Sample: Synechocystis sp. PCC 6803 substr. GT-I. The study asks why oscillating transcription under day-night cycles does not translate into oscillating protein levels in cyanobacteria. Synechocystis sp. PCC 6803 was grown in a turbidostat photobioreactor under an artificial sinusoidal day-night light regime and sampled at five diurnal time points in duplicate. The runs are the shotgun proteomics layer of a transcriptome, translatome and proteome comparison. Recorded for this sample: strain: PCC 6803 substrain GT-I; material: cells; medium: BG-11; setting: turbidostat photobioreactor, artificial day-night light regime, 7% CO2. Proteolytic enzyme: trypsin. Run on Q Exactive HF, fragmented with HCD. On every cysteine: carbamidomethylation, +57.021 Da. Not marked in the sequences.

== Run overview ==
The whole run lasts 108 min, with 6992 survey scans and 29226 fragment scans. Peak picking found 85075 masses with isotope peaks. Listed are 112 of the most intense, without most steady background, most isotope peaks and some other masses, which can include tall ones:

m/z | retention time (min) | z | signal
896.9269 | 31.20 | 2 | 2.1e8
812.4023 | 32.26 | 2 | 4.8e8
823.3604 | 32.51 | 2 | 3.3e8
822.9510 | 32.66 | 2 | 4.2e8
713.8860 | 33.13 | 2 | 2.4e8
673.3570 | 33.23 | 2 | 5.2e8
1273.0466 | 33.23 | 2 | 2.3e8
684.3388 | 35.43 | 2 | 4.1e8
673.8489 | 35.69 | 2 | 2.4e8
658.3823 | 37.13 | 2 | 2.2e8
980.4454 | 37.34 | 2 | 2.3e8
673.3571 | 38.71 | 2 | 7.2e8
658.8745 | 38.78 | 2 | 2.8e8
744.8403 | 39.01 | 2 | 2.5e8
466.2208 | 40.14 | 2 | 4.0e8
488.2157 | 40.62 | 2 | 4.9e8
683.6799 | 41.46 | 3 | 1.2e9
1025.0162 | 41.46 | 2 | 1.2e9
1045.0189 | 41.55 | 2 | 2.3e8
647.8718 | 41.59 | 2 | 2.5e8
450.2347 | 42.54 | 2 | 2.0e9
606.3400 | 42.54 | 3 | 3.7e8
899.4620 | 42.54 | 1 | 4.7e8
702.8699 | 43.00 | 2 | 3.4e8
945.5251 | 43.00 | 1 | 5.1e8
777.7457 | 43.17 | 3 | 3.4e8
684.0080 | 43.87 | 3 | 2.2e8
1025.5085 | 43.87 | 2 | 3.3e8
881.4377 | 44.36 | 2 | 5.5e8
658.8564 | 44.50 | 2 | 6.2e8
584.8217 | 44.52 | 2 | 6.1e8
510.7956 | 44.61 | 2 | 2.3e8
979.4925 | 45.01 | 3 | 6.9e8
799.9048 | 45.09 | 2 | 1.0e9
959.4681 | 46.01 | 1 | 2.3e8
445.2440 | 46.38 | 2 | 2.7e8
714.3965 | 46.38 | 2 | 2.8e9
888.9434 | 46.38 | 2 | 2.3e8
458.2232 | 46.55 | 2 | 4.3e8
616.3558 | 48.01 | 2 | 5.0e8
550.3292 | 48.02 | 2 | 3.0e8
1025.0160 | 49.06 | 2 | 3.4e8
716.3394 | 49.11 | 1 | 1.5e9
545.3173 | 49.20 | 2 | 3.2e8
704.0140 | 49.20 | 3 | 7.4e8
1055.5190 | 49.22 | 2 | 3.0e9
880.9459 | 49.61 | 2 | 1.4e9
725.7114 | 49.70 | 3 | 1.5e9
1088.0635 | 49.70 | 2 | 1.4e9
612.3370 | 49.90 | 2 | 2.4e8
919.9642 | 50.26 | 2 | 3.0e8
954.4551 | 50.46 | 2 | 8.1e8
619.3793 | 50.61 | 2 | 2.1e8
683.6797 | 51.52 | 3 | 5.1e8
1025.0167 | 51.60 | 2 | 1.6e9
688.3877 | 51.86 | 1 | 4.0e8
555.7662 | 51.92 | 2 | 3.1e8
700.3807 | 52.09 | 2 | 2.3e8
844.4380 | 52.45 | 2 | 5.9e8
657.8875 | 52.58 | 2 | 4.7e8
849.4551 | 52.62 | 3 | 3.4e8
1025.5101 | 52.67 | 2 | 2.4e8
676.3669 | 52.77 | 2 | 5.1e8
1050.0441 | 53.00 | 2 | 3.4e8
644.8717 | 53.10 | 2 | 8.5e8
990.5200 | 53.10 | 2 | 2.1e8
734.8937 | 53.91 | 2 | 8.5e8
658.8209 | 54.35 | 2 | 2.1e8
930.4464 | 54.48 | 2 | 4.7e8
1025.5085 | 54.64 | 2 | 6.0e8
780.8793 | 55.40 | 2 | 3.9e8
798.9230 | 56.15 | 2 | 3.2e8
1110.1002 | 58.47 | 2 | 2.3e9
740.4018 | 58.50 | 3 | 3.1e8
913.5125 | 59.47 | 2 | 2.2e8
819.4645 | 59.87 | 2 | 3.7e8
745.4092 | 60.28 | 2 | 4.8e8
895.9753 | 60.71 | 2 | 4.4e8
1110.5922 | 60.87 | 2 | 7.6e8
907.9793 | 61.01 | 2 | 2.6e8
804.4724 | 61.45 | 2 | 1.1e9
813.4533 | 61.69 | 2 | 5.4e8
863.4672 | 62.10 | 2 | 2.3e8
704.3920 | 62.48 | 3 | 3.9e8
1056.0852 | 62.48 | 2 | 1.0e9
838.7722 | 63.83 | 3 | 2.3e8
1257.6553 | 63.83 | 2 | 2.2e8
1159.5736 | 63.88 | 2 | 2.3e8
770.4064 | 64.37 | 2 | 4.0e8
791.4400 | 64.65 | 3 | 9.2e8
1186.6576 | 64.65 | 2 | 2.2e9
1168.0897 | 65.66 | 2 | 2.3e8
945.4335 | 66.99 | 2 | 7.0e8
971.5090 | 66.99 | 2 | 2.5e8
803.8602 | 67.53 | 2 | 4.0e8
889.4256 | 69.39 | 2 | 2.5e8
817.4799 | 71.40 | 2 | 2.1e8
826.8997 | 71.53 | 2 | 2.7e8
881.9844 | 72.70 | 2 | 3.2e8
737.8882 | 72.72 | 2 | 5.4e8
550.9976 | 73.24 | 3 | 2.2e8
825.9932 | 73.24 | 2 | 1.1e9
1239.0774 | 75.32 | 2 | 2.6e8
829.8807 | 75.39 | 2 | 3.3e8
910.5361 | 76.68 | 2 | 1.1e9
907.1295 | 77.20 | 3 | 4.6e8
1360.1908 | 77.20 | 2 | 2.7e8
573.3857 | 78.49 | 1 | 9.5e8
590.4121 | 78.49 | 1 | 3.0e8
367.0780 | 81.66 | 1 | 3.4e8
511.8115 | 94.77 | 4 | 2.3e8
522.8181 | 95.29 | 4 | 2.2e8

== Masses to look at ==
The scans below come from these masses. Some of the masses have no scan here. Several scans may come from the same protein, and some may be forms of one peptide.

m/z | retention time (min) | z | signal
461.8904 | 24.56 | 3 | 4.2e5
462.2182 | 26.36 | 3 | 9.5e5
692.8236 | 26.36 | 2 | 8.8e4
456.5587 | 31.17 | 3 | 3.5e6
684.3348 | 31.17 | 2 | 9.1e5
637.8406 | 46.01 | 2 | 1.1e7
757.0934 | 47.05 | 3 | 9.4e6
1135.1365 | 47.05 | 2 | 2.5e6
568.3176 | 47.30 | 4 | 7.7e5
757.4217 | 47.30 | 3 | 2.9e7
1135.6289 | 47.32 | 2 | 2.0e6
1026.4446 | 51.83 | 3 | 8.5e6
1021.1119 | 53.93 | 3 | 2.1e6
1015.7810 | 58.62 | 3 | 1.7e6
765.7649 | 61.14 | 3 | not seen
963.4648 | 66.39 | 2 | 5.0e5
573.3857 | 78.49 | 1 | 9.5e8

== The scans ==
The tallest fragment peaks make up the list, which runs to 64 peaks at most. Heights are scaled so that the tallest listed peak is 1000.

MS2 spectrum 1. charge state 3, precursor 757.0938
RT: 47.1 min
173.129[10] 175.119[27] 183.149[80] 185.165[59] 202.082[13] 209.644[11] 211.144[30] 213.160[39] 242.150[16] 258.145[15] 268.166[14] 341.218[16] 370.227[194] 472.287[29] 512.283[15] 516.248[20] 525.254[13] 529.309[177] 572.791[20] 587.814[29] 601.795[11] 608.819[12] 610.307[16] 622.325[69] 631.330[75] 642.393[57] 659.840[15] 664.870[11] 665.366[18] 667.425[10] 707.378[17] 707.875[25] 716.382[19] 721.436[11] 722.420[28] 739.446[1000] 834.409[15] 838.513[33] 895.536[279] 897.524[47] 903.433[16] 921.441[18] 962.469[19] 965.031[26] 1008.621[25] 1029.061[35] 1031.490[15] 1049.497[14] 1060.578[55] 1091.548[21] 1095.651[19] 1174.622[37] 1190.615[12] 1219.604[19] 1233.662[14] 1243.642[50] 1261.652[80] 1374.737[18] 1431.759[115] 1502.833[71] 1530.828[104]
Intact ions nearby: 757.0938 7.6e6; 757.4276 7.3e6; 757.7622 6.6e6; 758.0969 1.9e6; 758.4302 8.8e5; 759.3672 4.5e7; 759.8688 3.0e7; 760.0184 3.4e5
Best match: VLQGLRETYNSLGVPIGPTVR
Match probability: 0.99
Alternatives: none
Interpreted peaks: 175.119: y1+ | 472.287: y4+ | 529.309: y5+ | 642.393: y6+ | 739.446: y7+ | 370.227: y7++ | 838.513: y8+ | 895.536: y9+ | 1008.621: y10+ | 1095.651: y11+ | 965.031: y18++ | 1029.061: y19++ | 213.160: b2+ | 341.218: b3+ | 667.425: b6+ | 1060.578: b9+ | 1174.622: b10+ | 587.814: b10++ | 1261.652: b11+ | 631.330: b11++ | 1374.737: b12+ | 1431.759: b13+ | 716.382: b13++ | 1530.828: b14+ | 512.283: y5-NH3+ | 721.436: y7-H2O+ | 722.420: y7-NH3+ | 1243.642: b11-H2O+ | 622.325: b11-H2O++ | 707.378: b13-H2O++ | 707.875: b13-NH3++ | 185.165: a2+ | 1233.662: a11+ | 1502.833: a14+ | 183.149: PI-CO internal | 202.082: NS internal | 211.144: PI internal | 242.150: LQ internal | 258.145: SLG internal | 268.166: PIG internal

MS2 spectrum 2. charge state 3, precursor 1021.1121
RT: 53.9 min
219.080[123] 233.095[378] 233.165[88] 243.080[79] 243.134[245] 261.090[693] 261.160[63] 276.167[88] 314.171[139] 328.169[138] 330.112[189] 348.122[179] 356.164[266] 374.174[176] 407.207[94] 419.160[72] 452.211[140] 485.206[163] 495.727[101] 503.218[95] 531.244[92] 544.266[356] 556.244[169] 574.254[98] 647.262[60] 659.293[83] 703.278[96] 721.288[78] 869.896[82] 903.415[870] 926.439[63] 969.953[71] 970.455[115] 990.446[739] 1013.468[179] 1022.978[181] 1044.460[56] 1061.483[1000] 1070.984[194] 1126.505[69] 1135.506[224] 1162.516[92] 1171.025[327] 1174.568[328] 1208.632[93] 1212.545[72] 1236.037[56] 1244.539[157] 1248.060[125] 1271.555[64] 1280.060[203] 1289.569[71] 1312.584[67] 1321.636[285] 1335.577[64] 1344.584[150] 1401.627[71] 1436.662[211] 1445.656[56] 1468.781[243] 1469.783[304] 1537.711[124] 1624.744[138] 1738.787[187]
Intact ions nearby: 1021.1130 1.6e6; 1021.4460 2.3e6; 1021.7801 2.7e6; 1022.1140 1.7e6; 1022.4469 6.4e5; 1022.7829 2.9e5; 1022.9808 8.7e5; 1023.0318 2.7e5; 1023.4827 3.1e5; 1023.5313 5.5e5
Best match: EMIEAM(ox)AEDSSLNSTDFIASPFDHMTR
Match probability: 0.99
Alternatives: none
Interpreted peaks: 276.167: y2+ | 407.207: y3+ | 544.266: y4+ | 659.293: y5+ | 903.415: y7+ | 452.211: y7++ | 990.446: y8+ | 495.727: y8++ | 1061.483: y9+ | 531.244: y9++ | 1174.568: y10+ | 1321.636: y11+ | 1436.662: y12+ | 1537.711: y13+ | 1624.744: y14+ | 1738.787: y15+ | 869.896: y15++ | 926.439: y16++ | 969.953: y17++ | 1013.468: y18++ | 1070.984: y19++ | 1135.506: y20++ | 1171.025: y21++ | 1244.539: y22++ | 1280.060: y23++ | 1344.584: y24++ | 261.090: b2+ | 374.174: b3+ | 503.218: b4+ | 574.254: b5+ | 721.288: b6+ | 1044.460: y9-NH3+ | 1126.505: y20-H2O++ | 1162.516: y21-NH3++ | 1212.545: y22-CH4SO++ | 1236.037: y22-NH3++ | 1248.060: y23-CH4SO++ | 1271.555: y23-NH3++ | 1312.584: y24-CH4SO++ | 1335.577: y24-H2O++ | 243.080: b2-H2O+ | 356.164: b3-H2O+ | 485.206: b4-H2O+ | 556.244: b5-H2O+ | 703.278: b6-H2O+ | 233.095: a2+ | 219.080: AM(ox) internal | 233.165: FI-CO internal | 243.134: IE internal | 261.160: FI internal | 314.171: IEA internal | 330.112: EAM(ox)-H2O internal | 348.122: EAM(ox) internal | 419.160: EAM(ox)A internal | 970.455: y17++ isotope

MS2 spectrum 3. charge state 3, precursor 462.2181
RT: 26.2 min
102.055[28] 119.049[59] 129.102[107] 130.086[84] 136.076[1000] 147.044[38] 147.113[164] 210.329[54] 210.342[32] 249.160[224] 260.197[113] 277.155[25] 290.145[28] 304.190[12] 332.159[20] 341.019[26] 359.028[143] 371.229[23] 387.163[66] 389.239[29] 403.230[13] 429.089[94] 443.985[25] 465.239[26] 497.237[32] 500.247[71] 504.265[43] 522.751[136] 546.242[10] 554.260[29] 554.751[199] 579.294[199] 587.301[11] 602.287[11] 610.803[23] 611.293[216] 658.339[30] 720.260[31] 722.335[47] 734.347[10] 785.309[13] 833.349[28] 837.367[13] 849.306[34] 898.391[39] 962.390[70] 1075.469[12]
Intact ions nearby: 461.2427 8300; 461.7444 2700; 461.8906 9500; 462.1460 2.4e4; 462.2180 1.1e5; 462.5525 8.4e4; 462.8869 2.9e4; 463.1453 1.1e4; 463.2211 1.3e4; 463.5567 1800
Best match: YLDRN(deam)AM(ox)DELK
Match probability: 0.99
Alternatives: none
Interpreted peaks: 147.113: y1+ | 260.197: y2+ | 389.239: y3+ | 504.265: y4+ | 722.335: y6+ | 837.367: y7+ | 497.237: y8++ | 554.751: y9++ | 611.293: y10++ | 277.155: b2+ | 332.159: b5++ | 734.347: b6+ | 129.102: y1-H2O+ | 130.086: y1-NH3+ | 371.229: y3-H2O+ | 587.301: y5-CH4SO+ | 658.339: y6-CH4SO+ | 465.239: y8-CH4SO++ | 522.751: y9-CH4SO++ | 546.242: y9-NH3++ | 579.294: y10-CH4SO++ | 602.287: y10-H2O++ | 249.160: a2+ | 387.163: DRN(deam) internal | 500.247: LDRN(deam) internal | 102.055: E immonium | 136.076: Y immonium

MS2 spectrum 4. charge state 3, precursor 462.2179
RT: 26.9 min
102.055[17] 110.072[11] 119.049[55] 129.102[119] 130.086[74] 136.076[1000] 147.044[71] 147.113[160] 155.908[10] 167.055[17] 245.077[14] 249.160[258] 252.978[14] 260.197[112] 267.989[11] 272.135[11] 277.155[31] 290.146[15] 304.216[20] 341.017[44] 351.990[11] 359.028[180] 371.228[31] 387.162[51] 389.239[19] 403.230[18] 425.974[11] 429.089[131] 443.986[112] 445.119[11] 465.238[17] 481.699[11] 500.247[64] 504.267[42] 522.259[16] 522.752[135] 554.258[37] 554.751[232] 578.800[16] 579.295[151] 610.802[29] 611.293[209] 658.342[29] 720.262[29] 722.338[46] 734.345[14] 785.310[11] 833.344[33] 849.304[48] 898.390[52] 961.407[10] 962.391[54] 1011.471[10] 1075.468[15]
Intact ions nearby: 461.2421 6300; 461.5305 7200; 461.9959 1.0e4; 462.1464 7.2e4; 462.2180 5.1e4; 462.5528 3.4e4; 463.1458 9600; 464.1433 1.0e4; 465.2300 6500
The same precursor as scan 3. Shared peaks include scan 3's b6+, y1+, y2+, y3+, y4+, y6+, y9++ and y10++.
Best match: YLDRN(deam)AM(ox)DELK
Match probability: 0.98
Alternatives: none
Interpreted peaks: 147.113: y1+ | 260.197: y2+ | 389.239: y3+ | 504.267: y4+ | 722.338: y6+ | 554.751: y9++ | 611.293: y10++ | 277.155: b2+ | 734.345: b6+ | 129.102: y1-H2O+ | 130.086: y1-NH3+ | 371.228: y3-H2O+ | 658.342: y6-CH4SO+ | 522.752: y9-CH4SO++ | 579.295: y10-CH4SO++ | 249.160: a2+ | 245.077: DE internal | 272.135: DR internal | 387.162: DRN(deam) internal | 500.247: LDRN(deam) internal | 102.055: E immonium | 136.076: Y immonium

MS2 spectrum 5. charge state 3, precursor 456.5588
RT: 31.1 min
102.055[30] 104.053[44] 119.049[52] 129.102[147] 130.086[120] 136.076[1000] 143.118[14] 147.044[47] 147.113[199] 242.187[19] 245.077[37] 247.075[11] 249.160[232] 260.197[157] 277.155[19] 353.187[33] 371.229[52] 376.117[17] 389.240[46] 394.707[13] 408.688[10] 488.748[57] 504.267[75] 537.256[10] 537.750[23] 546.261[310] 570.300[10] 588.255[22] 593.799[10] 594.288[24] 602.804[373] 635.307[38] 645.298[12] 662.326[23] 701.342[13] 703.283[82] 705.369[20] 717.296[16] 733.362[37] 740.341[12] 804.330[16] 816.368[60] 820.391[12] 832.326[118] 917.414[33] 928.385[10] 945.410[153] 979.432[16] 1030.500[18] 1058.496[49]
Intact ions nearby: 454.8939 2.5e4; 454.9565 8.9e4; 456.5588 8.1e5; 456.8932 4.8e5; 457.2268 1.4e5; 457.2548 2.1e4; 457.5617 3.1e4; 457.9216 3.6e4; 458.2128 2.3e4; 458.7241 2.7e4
Relative to scan 4, the neutral mass is about 16.98 Da lighter. Recurring here: that scan's b2+, y1+, y2+, y3+ and y4+. Shifted by that mass, divided by the ion's charge: scan 4's y9++ to 546.261, y10++ to 602.804.
Best match: YLDRNAMDELK
Match probability: 0.99
Alternatives: none
Interpreted peaks: 147.113: y1+ | 260.197: y2+ | 389.240: y3+ | 504.267: y4+ | 635.307: y5+ | 820.391: y7+ | 488.748: y8++ | 546.261: y9++ | 602.804: y10++ | 277.155: b2+ | 662.326: b5+ | 733.362: b6+ | 979.432: b8+ | 129.102: y1-H2O+ | 130.086: y1-NH3+ | 242.187: y2-H2O+ | 371.229: y3-H2O+ | 537.256: y9-H2O++ | 537.750: y9-NH3++ | 593.799: y10-H2O++ | 594.288: y10-NH3++ | 645.298: b5-NH3+ | 249.160: a2+ | 705.369: a6+ | 245.077: DE internal | 247.075: MD internal | 376.117: MDE internal | 102.055: E immonium | 104.053: M immonium | 136.076: Y immonium

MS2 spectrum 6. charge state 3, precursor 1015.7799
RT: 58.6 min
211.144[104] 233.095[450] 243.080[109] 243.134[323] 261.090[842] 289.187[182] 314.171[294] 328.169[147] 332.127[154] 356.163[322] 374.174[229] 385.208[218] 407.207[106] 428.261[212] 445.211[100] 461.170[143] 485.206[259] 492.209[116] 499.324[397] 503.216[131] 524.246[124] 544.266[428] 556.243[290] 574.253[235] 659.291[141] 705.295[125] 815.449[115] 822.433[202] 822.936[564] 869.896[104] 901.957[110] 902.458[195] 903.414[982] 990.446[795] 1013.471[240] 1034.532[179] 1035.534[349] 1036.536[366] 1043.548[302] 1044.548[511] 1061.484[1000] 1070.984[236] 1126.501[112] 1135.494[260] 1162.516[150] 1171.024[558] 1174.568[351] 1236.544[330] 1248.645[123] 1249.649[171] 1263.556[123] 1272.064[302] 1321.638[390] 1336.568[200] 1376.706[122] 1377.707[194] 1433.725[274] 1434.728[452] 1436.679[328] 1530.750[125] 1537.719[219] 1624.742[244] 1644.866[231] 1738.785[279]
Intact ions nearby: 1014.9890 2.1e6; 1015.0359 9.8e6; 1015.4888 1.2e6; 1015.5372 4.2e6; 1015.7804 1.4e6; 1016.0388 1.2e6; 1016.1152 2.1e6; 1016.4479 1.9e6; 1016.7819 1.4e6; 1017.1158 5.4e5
Against scan 2, this peptide measures about 16.00 Da lighter. Shared peaks include that scan's y11+, y13+, y14+, y15+, y15++, y18++, y19++ and y21++. Moved by the same mass, divided by the ion's charge: that scan's b6+ to 705.295, y22++ to 1236.544, y23++ to 1272.064.
Best match: EMIEAMAEDSSLNSTDFIASPFDHMTR
Match probability: 0.99
Alternatives: none
Interpreted peaks: 407.207: y3+ | 544.266: y4+ | 659.291: y5+ | 903.414: y7+ | 990.446: y8+ | 1061.484: y9+ | 1174.568: y10+ | 1321.638: y11+ | 1537.719: y13+ | 1624.742: y14+ | 1738.785: y15+ | 869.896: y15++ | 1013.471: y18++ | 1070.984: y19++ | 1171.024: y21++ | 1236.544: y22++ | 1272.064: y23++ | 261.090: b2+ | 374.174: b3+ | 503.216: b4+ | 574.253: b5+ | 705.295: b6+ | 1126.501: y20-H2O++ | 1162.516: y21-NH3++ | 1263.556: y23-NH3++ | 243.080: b2-H2O+ | 356.163: b3-H2O+ | 485.206: b4-H2O+ | 556.243: b5-H2O+ | 233.095: a2+ | 243.134: IE internal | 314.171: IEA internal | 332.127: EAM internal | 445.211: MIEA internal

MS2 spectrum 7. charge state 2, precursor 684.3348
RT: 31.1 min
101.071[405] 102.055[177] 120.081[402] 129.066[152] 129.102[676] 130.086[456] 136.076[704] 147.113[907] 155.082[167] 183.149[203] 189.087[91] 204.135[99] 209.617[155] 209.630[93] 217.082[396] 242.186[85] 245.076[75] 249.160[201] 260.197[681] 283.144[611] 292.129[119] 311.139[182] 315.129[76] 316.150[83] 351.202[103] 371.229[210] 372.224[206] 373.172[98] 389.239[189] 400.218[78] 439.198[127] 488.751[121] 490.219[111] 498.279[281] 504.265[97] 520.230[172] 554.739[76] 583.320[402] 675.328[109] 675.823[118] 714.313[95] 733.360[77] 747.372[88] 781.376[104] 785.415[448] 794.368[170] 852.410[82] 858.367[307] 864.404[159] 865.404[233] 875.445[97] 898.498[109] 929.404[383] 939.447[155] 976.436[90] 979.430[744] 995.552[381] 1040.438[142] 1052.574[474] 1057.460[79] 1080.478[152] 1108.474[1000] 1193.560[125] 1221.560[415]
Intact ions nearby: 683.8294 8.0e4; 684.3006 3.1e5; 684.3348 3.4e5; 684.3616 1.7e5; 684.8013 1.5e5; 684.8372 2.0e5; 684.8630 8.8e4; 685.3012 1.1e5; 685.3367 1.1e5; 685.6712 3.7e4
Same neutral mass as scan 5, at another charge and at about the same time. Recurring here: that scan's b6+, b8+, y1+, y2+, y3+, y4+ and y8++.
Best match: YLDRNAMDELK
Match probability: 0.99
Alternatives: none
Interpreted peaks: 147.113: y1+ | 260.197: y2+ | 389.239: y3+ | 504.265: y4+ | 488.751: y8++ | 733.360: b6+ | 864.404: b7+ | 979.430: b8+ | 490.219: b8++ | 1108.474: b9+ | 554.739: b9++ | 1221.560: b10+ | 129.102: y1-H2O+ | 130.086: y1-NH3+ | 242.186: y2-H2O+ | 371.229: y3-H2O+ | 249.160: a2+ | 1080.478: a9+ | 1193.560: a10+ | 675.328: p-H2O++ | 675.823: p-NH3++ | 245.076: DE internal | 102.055: E immonium | 136.076: Y immonium
Further peaks fit a co-eluting peptide: TDVGPITTPNPQK, 2+, precursor 684.36. Ions: 217.082: b2+ | 316.150: b3+ | 372.224: y3+ | 373.172: b4+ | 583.320: y5+ | 785.415: y7+ | 898.498: y8+ | 995.552: y9+ | 1052.574: y10+

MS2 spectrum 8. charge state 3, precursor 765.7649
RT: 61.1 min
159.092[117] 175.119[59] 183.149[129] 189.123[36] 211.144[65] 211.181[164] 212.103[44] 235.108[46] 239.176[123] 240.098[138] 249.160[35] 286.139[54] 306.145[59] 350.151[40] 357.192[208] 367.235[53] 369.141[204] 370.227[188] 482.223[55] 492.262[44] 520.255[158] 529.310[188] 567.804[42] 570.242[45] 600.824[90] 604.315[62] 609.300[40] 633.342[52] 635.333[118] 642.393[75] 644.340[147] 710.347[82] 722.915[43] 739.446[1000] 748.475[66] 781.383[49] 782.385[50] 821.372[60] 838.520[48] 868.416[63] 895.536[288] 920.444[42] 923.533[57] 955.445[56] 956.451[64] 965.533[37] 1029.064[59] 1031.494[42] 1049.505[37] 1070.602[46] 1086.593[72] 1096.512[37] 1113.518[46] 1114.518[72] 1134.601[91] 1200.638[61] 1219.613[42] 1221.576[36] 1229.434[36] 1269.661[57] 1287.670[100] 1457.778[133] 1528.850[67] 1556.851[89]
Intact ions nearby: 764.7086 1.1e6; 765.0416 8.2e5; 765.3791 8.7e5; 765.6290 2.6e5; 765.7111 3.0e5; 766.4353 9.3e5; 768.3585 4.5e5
Compared with scan 1, this peptide measures about 26.01 Da heavier. Shared peaks include that scan's y1+, y5+, y6+, y7+, y7++, y8+, y9+ and y19++. Moved by the same mass, divided by the ion's charge: scan 1's b2+ to 239.176, b3+ to 367.235, b9+ to 1086.593, b10+ to 1200.638, b10++ to 600.824.
Best match: (+26)-VLQGLRETYNSLGVPIGPTVR
Match probability: 0.65
Alternatives: none
Interpreted peaks: 175.119: y1+ | 529.310: y5+ | 642.393: y6+ | 739.446: y7+ | 370.227: y7++ | 838.520: y8+ | 895.536: y9+ | 1029.064: y19++ | 239.176: b2+ | 367.235: b3+ | 923.533: b8+ | 1086.593: b9+ | 1200.638: b10+ | 600.824: b10++ | 1287.670: b11+ | 644.340: b11++ | 1457.778: b13+ | 1556.851: b14+ | 1269.661: b11-H2O+ | 635.333: b11-H2O++ | 211.181: a2+ | 1528.850: a14+ | 183.149: PI-CO internal | 211.144: PI internal

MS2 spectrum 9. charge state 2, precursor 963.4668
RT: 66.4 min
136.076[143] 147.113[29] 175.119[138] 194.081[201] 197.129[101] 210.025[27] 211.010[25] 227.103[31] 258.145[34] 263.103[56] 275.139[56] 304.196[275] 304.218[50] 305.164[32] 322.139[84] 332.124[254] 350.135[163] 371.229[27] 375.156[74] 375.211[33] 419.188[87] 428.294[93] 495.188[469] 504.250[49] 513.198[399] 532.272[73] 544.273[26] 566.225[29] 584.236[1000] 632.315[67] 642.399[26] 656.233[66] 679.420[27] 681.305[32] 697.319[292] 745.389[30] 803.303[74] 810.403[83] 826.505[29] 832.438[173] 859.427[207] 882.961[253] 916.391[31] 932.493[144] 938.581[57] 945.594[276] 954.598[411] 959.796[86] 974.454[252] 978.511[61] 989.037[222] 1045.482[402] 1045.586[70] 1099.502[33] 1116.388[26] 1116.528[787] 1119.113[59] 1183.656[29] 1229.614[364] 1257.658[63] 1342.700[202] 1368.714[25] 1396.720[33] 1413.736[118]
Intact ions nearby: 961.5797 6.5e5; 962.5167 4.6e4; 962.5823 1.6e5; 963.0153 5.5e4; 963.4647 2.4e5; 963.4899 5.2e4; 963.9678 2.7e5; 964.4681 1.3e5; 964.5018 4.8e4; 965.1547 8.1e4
Best match: (fo)-YASYALIAADNNVLDER
Match probability: 0.90
Alternatives: none
Interpreted peaks: 175.119: y1+ | 419.188: y3+ | 532.272: y4+ | 745.389: y6+ | 859.427: y7+ | 974.454: y8+ | 1045.482: y9+ | 1116.528: y10+ | 1229.614: y11+ | 1342.700: y12+ | 1413.736: y13+ | 263.103: b2+ | 350.135: b3+ | 513.198: b4+ | 584.236: b5+ | 697.319: b6+ | 810.403: b7+ | 1099.502: y10-NH3+ | 332.124: b3-H2O+ | 495.188: b4-H2O+ | 566.225: b5-H2O+ | 322.139: a3+ | 136.076: Y immonium

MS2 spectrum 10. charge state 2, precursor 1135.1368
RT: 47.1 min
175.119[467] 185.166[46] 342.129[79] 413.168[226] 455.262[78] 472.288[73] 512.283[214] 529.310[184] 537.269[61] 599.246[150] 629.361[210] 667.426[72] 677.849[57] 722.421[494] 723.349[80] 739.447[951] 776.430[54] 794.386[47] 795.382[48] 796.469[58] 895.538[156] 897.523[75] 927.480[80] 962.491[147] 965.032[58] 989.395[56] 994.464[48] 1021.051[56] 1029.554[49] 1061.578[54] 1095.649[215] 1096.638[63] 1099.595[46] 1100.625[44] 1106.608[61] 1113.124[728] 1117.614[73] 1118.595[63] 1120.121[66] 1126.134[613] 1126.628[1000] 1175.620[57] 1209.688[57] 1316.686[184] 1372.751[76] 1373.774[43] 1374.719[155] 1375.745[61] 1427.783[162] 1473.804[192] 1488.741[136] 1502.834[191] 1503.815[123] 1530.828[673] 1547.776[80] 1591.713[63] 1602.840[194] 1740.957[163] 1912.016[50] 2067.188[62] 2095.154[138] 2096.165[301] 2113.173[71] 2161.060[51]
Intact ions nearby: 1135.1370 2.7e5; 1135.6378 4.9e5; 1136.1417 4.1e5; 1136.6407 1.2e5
Same neutral mass as scan 1, at another charge and at about the same time. The peaks in common include that scan's b14+, y1+, y4+, y5+, y7+, y9+, y11+ and y18++.
Best match: VLQGLRETYNSLGVPIGPTVR
Match probability: 0.99
Alternatives: none
Interpreted peaks: 175.119: y1+ | 472.288: y4+ | 529.310: y5+ | 739.447: y7+ | 895.538: y9+ | 1095.649: y11+ | 1209.688: y12+ | 1372.751: y13+ | 1473.804: y14+ | 1602.840: y15+ | 965.032: y18++ | 667.426: b6+ | 796.469: b7+ | 897.523: b8+ | 1530.828: b14+ | 1740.957: b16+ | 2095.154: b20+ | 455.262: y4-NH3+ | 512.283: y5-NH3+ | 722.421: y7-NH3+ | 1912.016: y18-NH3+ | 185.166: a2+ | 1502.834: a14+ | 1126.134: p-H2O++ | 1126.628: p-NH3++ | 2096.165: b20+ isotope

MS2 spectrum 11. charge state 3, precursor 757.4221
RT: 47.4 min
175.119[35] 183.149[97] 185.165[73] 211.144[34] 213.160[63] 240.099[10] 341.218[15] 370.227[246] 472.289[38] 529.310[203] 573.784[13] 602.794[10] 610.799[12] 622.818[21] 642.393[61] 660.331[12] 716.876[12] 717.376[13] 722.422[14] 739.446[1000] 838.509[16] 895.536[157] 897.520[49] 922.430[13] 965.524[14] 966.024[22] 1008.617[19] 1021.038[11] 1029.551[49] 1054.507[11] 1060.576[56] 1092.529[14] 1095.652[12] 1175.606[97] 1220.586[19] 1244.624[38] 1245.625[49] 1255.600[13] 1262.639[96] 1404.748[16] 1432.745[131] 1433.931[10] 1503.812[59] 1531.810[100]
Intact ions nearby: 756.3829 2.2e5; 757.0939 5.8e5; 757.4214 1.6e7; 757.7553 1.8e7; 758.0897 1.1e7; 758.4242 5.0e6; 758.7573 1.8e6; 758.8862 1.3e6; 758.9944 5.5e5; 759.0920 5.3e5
Relative to scan 1, this peptide measures about 0.98 Da heavier. Recurring here: that scan's y5+, y6+, y7+, y7++, y8+, y9+, y10+ and y11+. Shifted by that mass, divided by the ion's charge: scan 1's b10+ to 1175.606, b11+ to 1262.639, b13+ to 1432.745, b13++ to 716.876, b14+ to 1531.810.
Best match: VLQGLRETYN(deam)SLGVPIGPTVR
Match probability: 0.99
Alternatives: none
Interpreted peaks: 175.119: y1+ | 472.289: y4+ | 529.310: y5+ | 642.393: y6+ | 739.446: y7+ | 370.227: y7++ | 838.509: y8+ | 895.536: y9+ | 1008.617: y10+ | 1095.652: y11+ | 965.524: y18++ | 1029.551: y19++ | 213.160: b2+ | 341.218: b3+ | 897.520: b8+ | 1060.576: b9+ | 1175.606: b10+ | 1262.639: b11+ | 1432.745: b13+ | 716.876: b13++ | 1531.810: b14+ | 722.422: y7-NH3+ | 1021.038: y19-NH3++ | 1244.624: b11-H2O+ | 622.818: b11-H2O++ | 185.165: a2+ | 1404.748: a13+ | 1503.812: a14+ | 183.149: PI-CO internal | 211.144: PI internal | 717.376: b13++ isotope | 966.024: y18++ isotope | 1245.625: b11-H2O+ isotope

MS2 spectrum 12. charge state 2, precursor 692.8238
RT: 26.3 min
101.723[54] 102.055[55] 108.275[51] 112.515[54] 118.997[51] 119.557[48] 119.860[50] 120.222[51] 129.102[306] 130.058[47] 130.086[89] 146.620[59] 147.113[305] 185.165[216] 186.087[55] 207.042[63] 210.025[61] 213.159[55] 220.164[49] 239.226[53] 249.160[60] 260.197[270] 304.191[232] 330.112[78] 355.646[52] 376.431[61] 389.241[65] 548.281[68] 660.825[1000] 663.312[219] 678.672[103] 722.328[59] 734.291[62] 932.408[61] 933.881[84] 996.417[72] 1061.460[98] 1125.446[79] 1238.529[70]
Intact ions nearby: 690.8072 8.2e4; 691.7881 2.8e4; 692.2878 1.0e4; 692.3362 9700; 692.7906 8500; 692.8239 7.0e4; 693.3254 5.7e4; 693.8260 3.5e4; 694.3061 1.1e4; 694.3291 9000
The same neutral mass as scan 3, in a different charge state and at about the same time. Shared peaks include scan 3's y1+, y2+, y3+ and y6+.
Best match: YLDRN(deam)AM(ox)DELK
Match probability: 0.98
Alternatives: none
Interpreted peaks: 147.113: y1+ | 260.197: y2+ | 389.241: y3+ | 722.328: y6+ | 548.281: b4+ | 663.312: b5+ | 996.417: b8+ | 1125.446: b9+ | 1238.529: b10+ | 129.102: y1-H2O+ | 130.086: y1-NH3+ | 932.408: b8-CH4SO+ | 1061.460: b9-CH4SO+ | 249.160: a2+ | 660.825: p-CH4SO++ | 102.055: E immonium

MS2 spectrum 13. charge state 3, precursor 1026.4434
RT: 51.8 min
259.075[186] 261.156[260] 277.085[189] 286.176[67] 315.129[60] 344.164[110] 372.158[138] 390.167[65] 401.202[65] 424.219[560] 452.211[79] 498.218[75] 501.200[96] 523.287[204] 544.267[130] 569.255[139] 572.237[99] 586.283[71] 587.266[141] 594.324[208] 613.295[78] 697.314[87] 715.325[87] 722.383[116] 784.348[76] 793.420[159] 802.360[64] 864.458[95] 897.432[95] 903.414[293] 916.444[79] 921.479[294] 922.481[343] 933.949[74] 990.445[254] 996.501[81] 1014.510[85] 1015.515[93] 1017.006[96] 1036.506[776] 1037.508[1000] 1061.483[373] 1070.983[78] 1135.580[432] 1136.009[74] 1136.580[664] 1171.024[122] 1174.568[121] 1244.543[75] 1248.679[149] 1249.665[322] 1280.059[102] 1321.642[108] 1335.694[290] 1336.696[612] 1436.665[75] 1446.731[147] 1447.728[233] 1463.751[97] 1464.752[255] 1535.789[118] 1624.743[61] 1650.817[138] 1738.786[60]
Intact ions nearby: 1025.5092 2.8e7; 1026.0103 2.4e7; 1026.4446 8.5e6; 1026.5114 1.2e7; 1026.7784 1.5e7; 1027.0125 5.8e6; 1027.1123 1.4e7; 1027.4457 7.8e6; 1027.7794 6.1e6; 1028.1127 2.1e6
Against scan 2, this peptide measures about 15.99 Da heavier. Recurring here: that scan's y11+, y12+, y14+, y15+, y19++, y21++, y22++ and y23++. Shifted by that mass: that scan's b2+ to 277.085, b3+ to 390.167.
Best match: EM(ox)IEAM(ox)AEDSSLNSTDFIASPFDHMTR
Match probability: 0.99
Alternatives: none
Interpreted peaks: 544.267: y4+ | 903.414: y7+ | 452.211: y7++ | 990.445: y8+ | 1061.483: y9+ | 1174.568: y10+ | 1321.642: y11+ | 1436.665: y12+ | 1624.743: y14+ | 1738.786: y15+ | 1070.983: y19++ | 1171.024: y21++ | 1244.543: y22++ | 1280.059: y23++ | 277.085: b2+ | 390.167: b3+ | 259.075: b2-H2O+ | 372.158: b3-H2O+ | 501.200: b4-H2O+ | 572.237: b5-H2O+

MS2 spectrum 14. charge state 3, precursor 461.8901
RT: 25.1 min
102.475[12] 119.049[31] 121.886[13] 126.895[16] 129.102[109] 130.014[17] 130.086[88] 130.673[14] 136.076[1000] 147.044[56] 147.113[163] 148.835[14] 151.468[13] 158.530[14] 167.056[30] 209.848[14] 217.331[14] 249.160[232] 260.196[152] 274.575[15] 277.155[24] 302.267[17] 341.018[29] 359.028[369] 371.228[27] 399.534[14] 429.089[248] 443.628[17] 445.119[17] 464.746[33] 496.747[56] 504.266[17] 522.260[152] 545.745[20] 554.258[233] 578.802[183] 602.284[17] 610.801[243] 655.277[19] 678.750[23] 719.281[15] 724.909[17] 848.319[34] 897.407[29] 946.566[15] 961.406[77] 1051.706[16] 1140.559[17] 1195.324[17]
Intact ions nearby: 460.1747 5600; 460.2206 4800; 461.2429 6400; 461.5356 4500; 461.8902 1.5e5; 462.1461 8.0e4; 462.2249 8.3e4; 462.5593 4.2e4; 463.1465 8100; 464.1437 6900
Against scan 4, the neutral mass is about 0.98 Da lighter. Shared peaks include scan 4's b2+, y1+, y2+ and y4+. Moved by the same mass, divided by the ion's charge: scan 4's y9++ to 554.258, y10++ to 610.801.
Best match: YLDRNAM(ox)DELK
Match probability: 0.99
Alternatives: none
Interpreted peaks: 147.113: y1+ | 260.196: y2+ | 504.266: y4+ | 496.747: y8++ | 554.258: y9++ | 610.801: y10++ | 277.155: b2+ | 129.102: y1-H2O+ | 130.086: y1-NH3+ | 371.228: y3-H2O+ | 464.746: y8-CH4SO++ | 522.260: y9-CH4SO++ | 545.745: y9-NH3++ | 578.802: y10-CH4SO++ | 602.284: y10-NH3++ | 249.160: a2+ | 136.076: Y immonium

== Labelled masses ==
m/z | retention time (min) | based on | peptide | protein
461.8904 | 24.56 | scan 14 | YLDRNAM(ox)DELK | apcF
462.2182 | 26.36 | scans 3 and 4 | YLDRN(deam)AM(ox)DELK | apcF
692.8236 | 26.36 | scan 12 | YLDRN(deam)AM(ox)DELK | apcF
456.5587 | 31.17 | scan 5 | YLDRNAMDELK | apcF
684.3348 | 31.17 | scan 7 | YLDRNAMDELK | apcF
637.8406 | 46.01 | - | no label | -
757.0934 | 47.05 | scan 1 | VLQGLRETYNSLGVPIGPTVR | apcF
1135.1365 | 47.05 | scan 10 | VLQGLRETYNSLGVPIGPTVR | apcF
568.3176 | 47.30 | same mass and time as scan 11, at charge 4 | VLQGLRETYN(deam)SLGVPIGPTVR | apcF
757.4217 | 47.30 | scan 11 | VLQGLRETYN(deam)SLGVPIGPTVR | apcF
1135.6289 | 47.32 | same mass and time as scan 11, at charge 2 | VLQGLRETYN(deam)SLGVPIGPTVR | apcF
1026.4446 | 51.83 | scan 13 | EM(ox)IEAM(ox)AEDSSLNSTDFIASPFDHMTR | apcF
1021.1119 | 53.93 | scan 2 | EMIEAM(ox)AEDSSLNSTDFIASPFDHMTR | apcF
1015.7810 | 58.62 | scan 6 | EMIEAMAEDSSLNSTDFIASPFDHMTR | apcF
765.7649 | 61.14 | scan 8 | (+26)-VLQGLRETYNSLGVPIGPTVR (uncertain) | apcF, if the peptide is right
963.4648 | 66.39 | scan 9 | (fo)-YASYALIAADNNVLDER | apcF
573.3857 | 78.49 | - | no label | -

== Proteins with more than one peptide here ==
- Scans 1, 2, 3, 4, 5, 6, 7, 9, 10, 11, 12, 13 and 14: 4 peptides of Allophycocyanin subunit beta-18 (apcF, P74551). These scans cover residues 18-28, 92-129 and 136-162 of its 169 residues. Scan 8 may belong here too.